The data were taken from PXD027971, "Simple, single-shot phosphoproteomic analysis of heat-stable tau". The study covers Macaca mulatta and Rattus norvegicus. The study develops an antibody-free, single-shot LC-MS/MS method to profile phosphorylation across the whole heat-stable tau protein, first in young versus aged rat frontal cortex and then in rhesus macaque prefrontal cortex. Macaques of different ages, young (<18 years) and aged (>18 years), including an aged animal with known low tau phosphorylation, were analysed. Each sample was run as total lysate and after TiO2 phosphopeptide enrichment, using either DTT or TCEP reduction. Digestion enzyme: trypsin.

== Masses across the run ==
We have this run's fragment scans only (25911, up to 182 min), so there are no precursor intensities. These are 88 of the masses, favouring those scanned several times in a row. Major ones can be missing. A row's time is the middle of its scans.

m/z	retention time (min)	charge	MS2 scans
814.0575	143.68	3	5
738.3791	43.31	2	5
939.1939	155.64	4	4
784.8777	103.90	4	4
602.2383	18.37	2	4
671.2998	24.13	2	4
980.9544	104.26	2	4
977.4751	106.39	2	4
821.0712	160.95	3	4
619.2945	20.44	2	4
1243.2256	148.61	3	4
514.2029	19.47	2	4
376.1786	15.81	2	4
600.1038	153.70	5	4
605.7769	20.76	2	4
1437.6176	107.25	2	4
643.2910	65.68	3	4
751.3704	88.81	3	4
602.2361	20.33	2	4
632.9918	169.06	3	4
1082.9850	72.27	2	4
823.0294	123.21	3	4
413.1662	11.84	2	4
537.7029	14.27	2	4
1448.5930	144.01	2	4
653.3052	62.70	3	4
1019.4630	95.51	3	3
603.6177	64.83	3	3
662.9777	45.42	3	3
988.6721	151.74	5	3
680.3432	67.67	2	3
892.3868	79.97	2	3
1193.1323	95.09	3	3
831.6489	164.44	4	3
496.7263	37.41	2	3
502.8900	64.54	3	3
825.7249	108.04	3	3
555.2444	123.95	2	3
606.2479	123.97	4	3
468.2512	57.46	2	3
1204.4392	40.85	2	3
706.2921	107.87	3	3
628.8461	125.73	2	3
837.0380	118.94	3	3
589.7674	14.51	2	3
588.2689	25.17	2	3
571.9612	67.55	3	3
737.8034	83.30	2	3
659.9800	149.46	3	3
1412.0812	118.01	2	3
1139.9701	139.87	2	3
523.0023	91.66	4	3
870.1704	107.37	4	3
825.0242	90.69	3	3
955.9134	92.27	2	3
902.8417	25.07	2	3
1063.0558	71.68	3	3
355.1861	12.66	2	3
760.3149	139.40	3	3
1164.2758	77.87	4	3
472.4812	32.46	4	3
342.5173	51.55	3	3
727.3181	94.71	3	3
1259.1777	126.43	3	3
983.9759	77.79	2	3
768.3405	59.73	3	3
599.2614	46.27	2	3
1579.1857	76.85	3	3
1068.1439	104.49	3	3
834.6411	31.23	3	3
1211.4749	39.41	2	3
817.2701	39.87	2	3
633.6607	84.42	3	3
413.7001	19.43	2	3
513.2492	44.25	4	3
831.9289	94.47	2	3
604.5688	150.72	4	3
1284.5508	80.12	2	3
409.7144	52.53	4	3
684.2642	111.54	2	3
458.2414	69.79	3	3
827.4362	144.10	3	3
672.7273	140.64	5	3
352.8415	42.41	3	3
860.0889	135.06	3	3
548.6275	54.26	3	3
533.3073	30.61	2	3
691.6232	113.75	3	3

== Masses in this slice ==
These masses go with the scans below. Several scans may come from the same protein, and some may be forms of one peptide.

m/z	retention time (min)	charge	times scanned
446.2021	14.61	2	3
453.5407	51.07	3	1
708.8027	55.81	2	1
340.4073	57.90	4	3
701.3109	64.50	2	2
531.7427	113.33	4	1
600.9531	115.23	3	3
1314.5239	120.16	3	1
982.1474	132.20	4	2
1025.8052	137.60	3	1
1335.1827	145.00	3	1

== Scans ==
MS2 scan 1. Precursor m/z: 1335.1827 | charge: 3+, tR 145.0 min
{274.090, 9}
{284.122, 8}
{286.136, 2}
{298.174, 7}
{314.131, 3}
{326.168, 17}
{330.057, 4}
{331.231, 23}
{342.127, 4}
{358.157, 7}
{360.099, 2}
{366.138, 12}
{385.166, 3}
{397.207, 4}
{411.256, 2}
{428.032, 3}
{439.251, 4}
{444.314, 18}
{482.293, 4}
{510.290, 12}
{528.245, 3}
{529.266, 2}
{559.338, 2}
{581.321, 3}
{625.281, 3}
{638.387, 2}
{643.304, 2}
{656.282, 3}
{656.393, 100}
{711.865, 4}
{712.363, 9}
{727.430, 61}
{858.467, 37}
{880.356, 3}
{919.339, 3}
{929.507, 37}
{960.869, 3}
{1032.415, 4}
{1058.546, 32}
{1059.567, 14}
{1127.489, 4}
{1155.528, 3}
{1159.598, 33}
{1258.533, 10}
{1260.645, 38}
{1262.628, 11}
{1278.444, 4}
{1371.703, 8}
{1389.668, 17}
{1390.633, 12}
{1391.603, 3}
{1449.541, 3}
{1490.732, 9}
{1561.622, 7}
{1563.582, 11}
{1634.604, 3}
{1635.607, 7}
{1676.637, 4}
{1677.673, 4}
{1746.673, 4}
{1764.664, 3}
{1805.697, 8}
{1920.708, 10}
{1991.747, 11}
Interpreted peaks: 331.231 y_3, 444.314 y_4, 559.338 y_5, 656.393 y_6, 727.430 y_7, 858.467 y_8, 929.507 y_9, 1058.546 y_10, 1159.598 y_11, 1260.645 y_12, 1389.668 y_13, 358.157 b_3, 1127.489 b_10, 1258.533 b_11, 1561.622 b_14, 1676.637 b_15, 1805.697 b_16, 1920.708 b_17, 960.869 b_17^2+, 1991.747 b_18, 638.387 y_6-H2O, 625.281 b_6-H2O, 284.122 internal APD, 286.136 internal PST, 314.131 internal EPS, 326.168 internal PDI, 342.127 internal DEP, 360.099 internal DDE, 397.207 internal APDI, 439.251 internal PDIL, 510.290 internal PDILA
First choice: IDEPSTPYHSMMGDDEDAC(cam)S(ph)DT(ph)ETTEAMAPDILAK [0.95]
Source protein: Protein phosphatase 1 regulatory inhibitor subunit 2 (PPP1R2, F6T1H7)

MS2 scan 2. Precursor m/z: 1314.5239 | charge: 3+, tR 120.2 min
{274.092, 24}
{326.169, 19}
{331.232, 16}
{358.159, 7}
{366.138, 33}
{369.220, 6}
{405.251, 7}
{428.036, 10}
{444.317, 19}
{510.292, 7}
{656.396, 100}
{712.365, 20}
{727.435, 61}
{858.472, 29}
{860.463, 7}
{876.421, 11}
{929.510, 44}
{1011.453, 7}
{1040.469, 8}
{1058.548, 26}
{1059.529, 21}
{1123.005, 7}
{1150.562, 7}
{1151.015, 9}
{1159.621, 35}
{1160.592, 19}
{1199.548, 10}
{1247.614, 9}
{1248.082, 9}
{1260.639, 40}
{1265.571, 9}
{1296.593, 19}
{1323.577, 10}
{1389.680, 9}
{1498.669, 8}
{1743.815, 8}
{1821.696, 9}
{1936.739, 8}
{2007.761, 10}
Interpreted peaks: 331.232 y_3, 444.317 y_4, 656.396 y_6, 727.435 y_7, 858.472 y_8, 929.510 y_9, 1058.548 y_10, 1159.621 y_11, 1260.639 y_12, 1389.680 y_13, 358.159 b_3, 1040.469 b_9, 1821.696 b_16, 1936.739 b_17, 2007.761 b_18, 326.169 internal PDI, 510.292 internal PDILA
First choice: IDEPSTPYHSMM(ox)GDDEDAC(cam)S(ph)DTETTEAMAPDILAK with an M+2 precursor [0.40] or IDEPSTPYHSM(ox)MGDDEDAC(cam)S(ph)DTETTEAMAPDILAK with an M+2 precursor [0.30]
Source protein: Protein phosphatase 1 regulatory inhibitor subunit 2 (PPP1R2, F6T1H7), if the peptide is right

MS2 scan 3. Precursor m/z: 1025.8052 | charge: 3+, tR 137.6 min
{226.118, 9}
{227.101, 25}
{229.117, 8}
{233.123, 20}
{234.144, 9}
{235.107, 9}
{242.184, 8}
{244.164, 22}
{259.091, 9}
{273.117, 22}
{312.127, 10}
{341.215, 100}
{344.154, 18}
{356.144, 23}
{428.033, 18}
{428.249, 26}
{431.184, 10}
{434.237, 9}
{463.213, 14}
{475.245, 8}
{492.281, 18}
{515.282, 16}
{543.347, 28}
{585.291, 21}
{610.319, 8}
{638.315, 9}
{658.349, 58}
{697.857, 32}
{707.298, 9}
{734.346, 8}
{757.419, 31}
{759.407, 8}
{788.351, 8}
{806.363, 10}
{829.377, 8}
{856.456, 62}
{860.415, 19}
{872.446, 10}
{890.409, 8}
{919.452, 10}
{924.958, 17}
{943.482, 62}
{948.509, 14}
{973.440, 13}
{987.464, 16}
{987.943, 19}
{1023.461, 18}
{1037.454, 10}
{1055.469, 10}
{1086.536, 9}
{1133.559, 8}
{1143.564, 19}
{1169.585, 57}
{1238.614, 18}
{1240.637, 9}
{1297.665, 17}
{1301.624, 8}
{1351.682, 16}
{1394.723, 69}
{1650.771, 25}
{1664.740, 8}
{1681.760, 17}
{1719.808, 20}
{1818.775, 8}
Interpreted peaks: 244.164 y_2, 341.215 y_3, 428.249 y_4, 515.282 y_5, 759.407 y_7, 856.456 y_8, 943.482 y_9, 1169.585 y_11, 585.291 y_11^2+, 344.154 b_4, 431.184 b_5, 707.298 b_7, 806.363 b_8, 919.452 b_9, 1238.614 y_12-H3PO4, 1351.682 y_13-H3PO4, 1650.771 y_16-H3PO4, 973.440 y_18-H3PO4^2+, 1086.536 y_20-H3PO4^2+, 788.351 b_8-H2O, 273.117 internal SGQ, 463.213 internal SFEV
First choice: ASGQSFEVILKS(ph)PSDLS(ph)PESPMLSSPPK [0.90] or ASGQSFEVILKSPS(ph)DLS(ph)PESPMLSSPPK [0.05]
Source protein: Stathmin (STMN3, F6V0C3)

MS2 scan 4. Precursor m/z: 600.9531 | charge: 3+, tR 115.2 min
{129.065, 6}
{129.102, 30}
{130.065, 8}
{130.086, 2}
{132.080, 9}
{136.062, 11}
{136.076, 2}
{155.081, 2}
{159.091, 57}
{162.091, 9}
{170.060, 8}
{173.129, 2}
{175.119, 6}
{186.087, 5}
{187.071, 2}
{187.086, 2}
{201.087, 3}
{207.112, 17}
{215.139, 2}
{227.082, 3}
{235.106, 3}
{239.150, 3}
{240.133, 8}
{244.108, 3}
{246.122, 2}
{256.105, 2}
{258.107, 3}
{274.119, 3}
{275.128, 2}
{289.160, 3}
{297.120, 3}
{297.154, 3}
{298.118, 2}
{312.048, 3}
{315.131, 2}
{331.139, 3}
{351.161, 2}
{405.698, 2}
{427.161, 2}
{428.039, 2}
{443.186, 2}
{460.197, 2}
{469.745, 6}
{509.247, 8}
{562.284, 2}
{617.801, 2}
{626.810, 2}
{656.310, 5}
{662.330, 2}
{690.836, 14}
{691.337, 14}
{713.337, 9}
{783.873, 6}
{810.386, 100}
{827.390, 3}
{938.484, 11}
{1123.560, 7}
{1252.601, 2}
Interpreted peaks: 175.119 y_1, 289.160 y_3, 509.247 y_5, 656.310 y_6, 713.337 y_7, 810.386 y_8, 405.698 y_8^2+, 938.484 y_9, 469.745 y_9^2+, 1123.560 y_11, 562.284 y_11^2+, 1252.601 y_12, 626.810 y_12^2+, 662.330 y_13^2+, 690.836 y_14^2+, 783.873 y_15^2+, 827.390 y_16^2+, 235.106 b_2, 617.801 y_12-H2O^2+, 460.197 b_4-H2O, 207.112 a_2, 129.065 internal GA, 155.081 internal PG, 186.087 internal GQ, 187.071 internal EG, 201.087 internal AE, 244.108 internal WG, 246.122 internal SW-CO, 258.107 internal GAE, 274.119 internal SW, 297.120 internal EGQ-H2O, 315.131 internal EGQ, 331.139 internal SWG, 136.076 Imm-Y, 159.091 Imm-W, 691.337 y_14^2+ 13C
First choice: FSWGAEGQKPGFGYGGR [0.99]
Source protein: Myelin basic protein (EGK_09789, A0A8J8YSG1)

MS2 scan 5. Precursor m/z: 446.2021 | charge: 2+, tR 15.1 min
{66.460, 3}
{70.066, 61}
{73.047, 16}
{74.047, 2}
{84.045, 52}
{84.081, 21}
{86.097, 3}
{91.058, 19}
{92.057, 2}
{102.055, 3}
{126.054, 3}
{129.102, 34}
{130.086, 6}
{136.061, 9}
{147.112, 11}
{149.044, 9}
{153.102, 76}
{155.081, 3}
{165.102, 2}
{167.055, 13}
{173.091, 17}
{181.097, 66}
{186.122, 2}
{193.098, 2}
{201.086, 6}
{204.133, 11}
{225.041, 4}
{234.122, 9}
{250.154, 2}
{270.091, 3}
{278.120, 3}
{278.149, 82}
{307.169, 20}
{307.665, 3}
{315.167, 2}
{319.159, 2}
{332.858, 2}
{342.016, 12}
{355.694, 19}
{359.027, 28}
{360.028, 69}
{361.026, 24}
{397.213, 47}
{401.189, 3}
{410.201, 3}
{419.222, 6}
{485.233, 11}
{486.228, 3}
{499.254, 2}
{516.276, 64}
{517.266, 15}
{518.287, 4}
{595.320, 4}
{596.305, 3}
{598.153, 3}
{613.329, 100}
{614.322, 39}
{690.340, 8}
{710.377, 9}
Interpreted peaks: 147.112 y_1, 204.133 y_2, 419.222 y_4, 516.276 y_5, 613.329 y_6, 307.169 y_6^2+, 710.377 y_7, 355.694 y_7^2+, 129.102 y_1-H2O, 130.086 y_1-NH3, 186.122 y_2-H2O, 315.167 y_3-NH3, 499.254 y_5-NH3, 595.320 y_6-H2O, 596.305 y_6-NH3, 181.097 b_2-H3PO4, 278.149 b_3-H3PO4, 397.213 p-H3PO4^2+, 410.201 internal PPSQ, 70.066 Imm-P, 84.045 Imm-Q-NH3, 84.081 Imm-K-NH3
First choice: T(ph)PPPSQGK [0.99]
Source protein: Myelin basic protein (EGK_09789, A0A8J8YSG1)

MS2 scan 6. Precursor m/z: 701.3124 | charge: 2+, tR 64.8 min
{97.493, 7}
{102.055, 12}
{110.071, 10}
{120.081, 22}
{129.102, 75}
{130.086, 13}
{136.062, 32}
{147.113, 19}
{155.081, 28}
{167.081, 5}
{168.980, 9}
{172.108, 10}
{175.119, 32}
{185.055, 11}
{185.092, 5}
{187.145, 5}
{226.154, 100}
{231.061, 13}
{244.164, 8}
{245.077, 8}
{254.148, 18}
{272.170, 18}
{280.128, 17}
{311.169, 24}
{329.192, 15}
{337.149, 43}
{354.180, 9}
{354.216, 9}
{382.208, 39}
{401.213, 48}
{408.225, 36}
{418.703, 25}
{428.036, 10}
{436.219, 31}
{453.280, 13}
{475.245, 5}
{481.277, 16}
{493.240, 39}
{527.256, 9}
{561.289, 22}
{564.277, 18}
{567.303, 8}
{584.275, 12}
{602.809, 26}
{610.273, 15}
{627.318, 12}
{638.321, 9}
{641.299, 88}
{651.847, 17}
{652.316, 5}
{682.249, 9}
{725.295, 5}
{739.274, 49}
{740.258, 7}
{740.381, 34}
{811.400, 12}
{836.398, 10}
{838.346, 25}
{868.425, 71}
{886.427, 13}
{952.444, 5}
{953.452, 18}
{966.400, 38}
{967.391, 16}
Interpreted peaks: 175.119 y_1, 401.213 y_3, 682.249 y_6, 739.274 y_7, 838.346 y_8, 966.400 y_10, 610.273 y_13^2+, 280.128 b_3, 337.149 b_4, 436.219 b_5, 493.240 b_6, 564.277 b_7, 527.256 y_5-H3PO4, 584.275 y_6-H3PO4, 641.299 y_7-H3PO4, 811.400 y_9-H3PO4, 868.425 y_10-H3PO4, 561.289 y_13-H3PO4^2+, 155.081 a_2, 408.225 a_5, 652.316 p-H3PO4^2+, 254.148 internal PGV, 311.169 internal PGVG, 382.208 internal PGVGA, 481.277 internal PGVGAV, 102.055 Imm-E
First choice: (pyro)-QAPGVGAVGGGS(ph)PER [0.99]
Source protein: OTU domain-containing protein 5 (OTUD5, A0A1D5QBJ6)

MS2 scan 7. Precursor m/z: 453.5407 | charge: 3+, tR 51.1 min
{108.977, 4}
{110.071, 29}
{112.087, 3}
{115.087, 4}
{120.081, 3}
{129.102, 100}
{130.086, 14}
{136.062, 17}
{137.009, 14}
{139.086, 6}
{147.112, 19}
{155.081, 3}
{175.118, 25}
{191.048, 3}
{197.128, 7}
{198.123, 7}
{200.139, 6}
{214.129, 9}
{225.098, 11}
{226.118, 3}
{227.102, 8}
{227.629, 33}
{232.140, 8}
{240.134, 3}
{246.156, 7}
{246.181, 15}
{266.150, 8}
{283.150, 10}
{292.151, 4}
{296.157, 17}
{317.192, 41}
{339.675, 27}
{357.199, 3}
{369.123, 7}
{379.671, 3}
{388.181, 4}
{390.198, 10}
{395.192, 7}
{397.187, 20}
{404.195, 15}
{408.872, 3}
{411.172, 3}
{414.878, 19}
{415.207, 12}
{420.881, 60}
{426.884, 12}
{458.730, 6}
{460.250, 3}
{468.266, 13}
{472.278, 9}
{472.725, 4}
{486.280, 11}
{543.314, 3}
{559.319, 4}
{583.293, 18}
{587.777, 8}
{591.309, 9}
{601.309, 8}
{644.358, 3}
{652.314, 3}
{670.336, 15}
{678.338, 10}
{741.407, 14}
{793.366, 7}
Interpreted peaks: 175.118 y_1, 246.156 y_2, 317.192 y_3, 227.629 y_4^2+, 591.309 y_5, 296.157 y_5^2+, 678.338 y_6, 339.675 y_6^2+, 793.366 y_7, 397.187 y_7^2+, 214.129 b_2, 388.181 y_7-H2O^2+, 283.150 b_3-H3PO4, 468.266 b_5-H3PO4, 583.293 b_6-H3PO4, 292.151 b_6-H3PO4^2+, 404.195 b_8-H3PO4^2+, 472.725 b_9-H3PO4^2+, 420.881 p-H3PO4^3+, 225.098 internal SH, 110.071 Imm-H, 112.087 Imm-R-NH3
First choice: RGS(ph)GKDSHHAAR [0.99]
Source protein: Myelin basic protein (EGK_09789, A0A8J8YSG1)

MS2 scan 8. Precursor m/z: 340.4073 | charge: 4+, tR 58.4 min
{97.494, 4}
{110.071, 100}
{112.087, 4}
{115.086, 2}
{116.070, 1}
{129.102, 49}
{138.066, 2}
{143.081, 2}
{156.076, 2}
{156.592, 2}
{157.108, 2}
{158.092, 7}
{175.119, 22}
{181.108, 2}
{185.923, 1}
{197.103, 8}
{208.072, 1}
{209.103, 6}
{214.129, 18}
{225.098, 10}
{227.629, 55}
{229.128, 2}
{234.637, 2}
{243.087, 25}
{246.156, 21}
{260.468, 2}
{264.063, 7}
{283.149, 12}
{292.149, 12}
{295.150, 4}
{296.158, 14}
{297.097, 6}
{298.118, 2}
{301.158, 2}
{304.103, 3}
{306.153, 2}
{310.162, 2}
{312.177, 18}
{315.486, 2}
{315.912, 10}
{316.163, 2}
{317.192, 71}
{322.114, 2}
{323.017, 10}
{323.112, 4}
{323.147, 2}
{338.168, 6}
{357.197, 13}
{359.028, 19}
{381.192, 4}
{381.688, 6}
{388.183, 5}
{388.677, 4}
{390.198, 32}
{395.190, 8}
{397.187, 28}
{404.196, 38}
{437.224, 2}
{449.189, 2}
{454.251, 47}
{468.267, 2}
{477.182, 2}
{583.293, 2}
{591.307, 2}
The same neutral mass as scan 7, at another charge, but 7 min later. The peaks in common include that scan's b_2, y_1, y_2, y_3, y_4^2+, y_5, y_5^2+ and y_7^2+.
Interpreted peaks: 175.119 y_1, 246.156 y_2, 317.192 y_3, 454.251 y_4, 227.629 y_4^2+, 591.307 y_5, 296.158 y_5^2+, 397.187 y_7^2+, 214.129 b_2, 157.108 y_1-H2O, 158.092 y_1-NH3, 229.128 y_2-NH3, 437.224 y_4-NH3, 388.183 y_7-H2O^2+, 388.677 y_7-NH3^2+, 197.103 b_2-NH3, 283.149 b_3-H3PO4, 468.267 b_5-H3PO4, 234.637 b_5-H3PO4^2+, 583.293 b_6-H3PO4, 292.149 b_6-H3PO4^2+, 404.196 b_8-H3PO4^2+, 315.912 p-H3PO4^4+, 115.086 internal AA-CO, 143.081 internal AA, 181.108 internal HA-CO, 209.103 internal HA, 225.098 internal SH, 477.182 internal DSHH, 110.071 Imm-H, 112.087 Imm-R-NH3, 316.163 p-H3PO4^4+ 13C
First choice: RGS(ph)GKDSHHAAR [0.98]
Source protein: Myelin basic protein (EGK_09789, A0A8J8YSG1)

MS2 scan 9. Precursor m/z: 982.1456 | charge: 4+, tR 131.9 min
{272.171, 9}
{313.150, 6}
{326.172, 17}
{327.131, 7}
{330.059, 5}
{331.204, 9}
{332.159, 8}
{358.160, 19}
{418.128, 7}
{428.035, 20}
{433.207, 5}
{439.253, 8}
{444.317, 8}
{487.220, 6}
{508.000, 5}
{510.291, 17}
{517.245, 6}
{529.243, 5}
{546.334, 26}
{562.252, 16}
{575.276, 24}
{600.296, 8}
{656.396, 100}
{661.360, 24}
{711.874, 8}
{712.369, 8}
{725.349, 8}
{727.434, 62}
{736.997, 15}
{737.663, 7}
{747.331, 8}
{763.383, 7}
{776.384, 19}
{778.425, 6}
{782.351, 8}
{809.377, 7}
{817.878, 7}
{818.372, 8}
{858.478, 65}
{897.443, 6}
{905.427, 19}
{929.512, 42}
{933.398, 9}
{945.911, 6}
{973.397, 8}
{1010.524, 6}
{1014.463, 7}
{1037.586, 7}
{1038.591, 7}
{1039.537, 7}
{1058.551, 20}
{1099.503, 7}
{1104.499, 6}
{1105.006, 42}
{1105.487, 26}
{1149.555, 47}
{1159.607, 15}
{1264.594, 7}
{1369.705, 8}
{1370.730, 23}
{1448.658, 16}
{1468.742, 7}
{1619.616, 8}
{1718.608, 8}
Interpreted peaks: 444.317 y_4, 656.396 y_6, 727.434 y_7, 858.478 y_8, 929.512 y_9, 1058.551 y_10, 1159.607 y_11, 358.160 b_3, 326.172 internal PDI, 439.253 internal PDIL, 510.291 internal PDILA
First choice: IDEPST(ph)PYHSMMGDDEDAC(cam)SDTETTEAMAPDILAK with an M+2 precursor [0.20] or IDEPSTPYHS(ph)MMGDDEDAC(cam)SDTETTEAMAPDILAK with an M+2 precursor [0.15] or IDEPS(ph)TPYHSMMGDDEDAC(cam)SDTETTEAMAPDILAK with an M+2 precursor [0.10]
Source protein: Protein phosphatase 1 regulatory inhibitor subunit 2 (PPP1R2, F6T1H7), if the peptide is right

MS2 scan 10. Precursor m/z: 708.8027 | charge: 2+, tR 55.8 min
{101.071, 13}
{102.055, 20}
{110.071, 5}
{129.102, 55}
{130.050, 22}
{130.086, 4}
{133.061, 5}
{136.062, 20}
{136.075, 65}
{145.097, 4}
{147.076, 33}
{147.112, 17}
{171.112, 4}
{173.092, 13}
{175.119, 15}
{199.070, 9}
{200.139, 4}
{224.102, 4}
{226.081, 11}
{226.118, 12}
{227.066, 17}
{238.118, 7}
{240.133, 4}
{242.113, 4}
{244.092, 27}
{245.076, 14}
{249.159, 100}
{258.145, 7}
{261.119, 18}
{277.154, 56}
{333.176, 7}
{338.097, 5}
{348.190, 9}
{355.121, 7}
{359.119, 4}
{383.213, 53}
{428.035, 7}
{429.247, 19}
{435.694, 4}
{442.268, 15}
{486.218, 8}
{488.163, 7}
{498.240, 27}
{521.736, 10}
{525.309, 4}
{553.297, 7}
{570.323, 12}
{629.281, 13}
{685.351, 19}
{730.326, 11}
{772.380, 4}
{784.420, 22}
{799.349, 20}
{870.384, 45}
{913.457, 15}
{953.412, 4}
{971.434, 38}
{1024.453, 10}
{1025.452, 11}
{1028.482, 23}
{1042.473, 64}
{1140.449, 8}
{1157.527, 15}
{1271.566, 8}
Interpreted peaks: 175.119 y_1, 383.213 y_3, 498.240 y_4, 629.281 y_5, 730.326 y_6, 1140.449 y_10, 277.154 b_2, 348.190 b_3, 799.349 y_7-H3PO4, 870.384 y_8-H3PO4, 435.694 y_8-H3PO4^2+, 971.434 y_9-H3PO4, 486.218 y_9-H3PO4^2+, 1042.473 y_10-H3PO4, 521.736 y_10-H3PO4^2+, 249.159 a_2, 145.097 internal AT-CO, 173.092 internal AT, 110.071 Imm-H, 136.075 Imm-Y
First choice: YLATAS(ph)TMDHAR [0.98]
Source protein: Myelin basic protein (EGK_09789, A0A8J8YSG1)

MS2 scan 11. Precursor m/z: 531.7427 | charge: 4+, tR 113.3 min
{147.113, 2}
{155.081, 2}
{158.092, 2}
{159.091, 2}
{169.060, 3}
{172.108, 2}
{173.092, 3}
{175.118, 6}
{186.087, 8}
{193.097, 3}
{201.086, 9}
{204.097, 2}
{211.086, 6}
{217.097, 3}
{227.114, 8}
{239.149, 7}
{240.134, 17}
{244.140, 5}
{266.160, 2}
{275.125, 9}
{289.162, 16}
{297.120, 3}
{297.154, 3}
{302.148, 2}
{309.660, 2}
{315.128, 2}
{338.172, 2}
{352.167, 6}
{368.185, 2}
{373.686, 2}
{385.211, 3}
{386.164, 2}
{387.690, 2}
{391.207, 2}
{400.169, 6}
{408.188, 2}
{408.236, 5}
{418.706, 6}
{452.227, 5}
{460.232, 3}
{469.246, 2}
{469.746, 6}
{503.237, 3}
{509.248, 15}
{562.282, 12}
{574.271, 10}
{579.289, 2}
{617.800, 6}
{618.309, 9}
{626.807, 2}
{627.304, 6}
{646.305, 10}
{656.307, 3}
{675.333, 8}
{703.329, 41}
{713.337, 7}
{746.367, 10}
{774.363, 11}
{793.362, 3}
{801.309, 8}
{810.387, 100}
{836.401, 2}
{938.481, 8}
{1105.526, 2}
Compared with scan 4, the neutral mass is about 323.10 Da heavier. The peaks in common include that scan's y_5, y_6, y_7, y_8, y_9, y_9^2+, y_11^2+ and y_12^2+.
Interpreted peaks: 175.118 y_1, 289.162 y_3, 452.227 y_4, 509.248 y_5, 656.307 y_6, 713.337 y_7, 810.387 y_8, 938.481 y_9, 469.746 y_9^2+, 562.282 y_11^2+, 626.807 y_12^2+, 244.140 b_2, 391.207 b_3, 801.309 b_6, 158.092 y_1-NH3, 793.362 y_8-NH3, 617.800 y_12-H2O^2+, 227.114 b_2-NH3, 460.232 b_4-H3PO4, 646.305 b_5-H3PO4, 703.329 b_6-H3PO4, 352.167 b_6-H3PO4^2+, 774.363 b_7-H3PO4, 387.690 b_7-H3PO4^2+, 155.081 internal PG, 173.092 internal AE-CO, 186.087 internal GQ, 201.086 internal AE, 297.120 internal EGQ-H2O, 302.148 internal PGF, 315.128 internal EGQ, 386.164 internal AEGQ, 159.091 Imm-W
First choice: SRFS(ph)WGAEGQKPGFGYGGR [0.99]
Source protein: Myelin basic protein (EGK_09789, A0A8J8YSG1)

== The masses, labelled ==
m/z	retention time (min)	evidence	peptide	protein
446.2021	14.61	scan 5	T(ph)PPPSQGK	Myelin basic protein (A0A8J8YSG1)
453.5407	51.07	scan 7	RGS(ph)GKDSHHAAR	Myelin basic protein (A0A8J8YSG1)
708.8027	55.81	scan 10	YLATAS(ph)TMDHAR	Myelin basic protein (A0A8J8YSG1)
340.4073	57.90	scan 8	RGS(ph)GKDSHHAAR	Myelin basic protein (A0A8J8YSG1)
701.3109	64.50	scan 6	(pyro)-QAPGVGAVGGGS(ph)PER	OTUD5
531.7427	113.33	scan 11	SRFS(ph)WGAEGQKPGFGYGGR	Myelin basic protein (A0A8J8YSG1)
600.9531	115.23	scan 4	FSWGAEGQKPGFGYGGR	Myelin basic protein (A0A8J8YSG1)
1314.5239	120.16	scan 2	IDEPSTPYHSMM(ox)GDDEDAC(cam)S(ph)DTETTEAMAPDILAK with an M+2 precursor (only a guess)	PPP1R2, if the peptide is right
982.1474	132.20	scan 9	IDEPST(ph)PYHSMMGDDEDAC(cam)SDTETTEAMAPDILAK with an M+2 precursor (only a guess)	PPP1R2, if the peptide is right
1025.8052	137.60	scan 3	ASGQSFEVILKS(ph)PSDLS(ph)PESPMLSSPPK (site uncertain)	STMN3
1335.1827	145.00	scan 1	IDEPSTPYHSMMGDDEDAC(cam)S(ph)DT(ph)ETTEAMAPDILAK	PPP1R2

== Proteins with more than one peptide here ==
- Scans 4, 5, 7, 8, 10 and 11: 5 peptides of Myelin basic protein (EGK_09789, A0A8J8YSG1). These scans cover residues 148-159, 188-199, 232-239 and 246-264 of its 304 residues.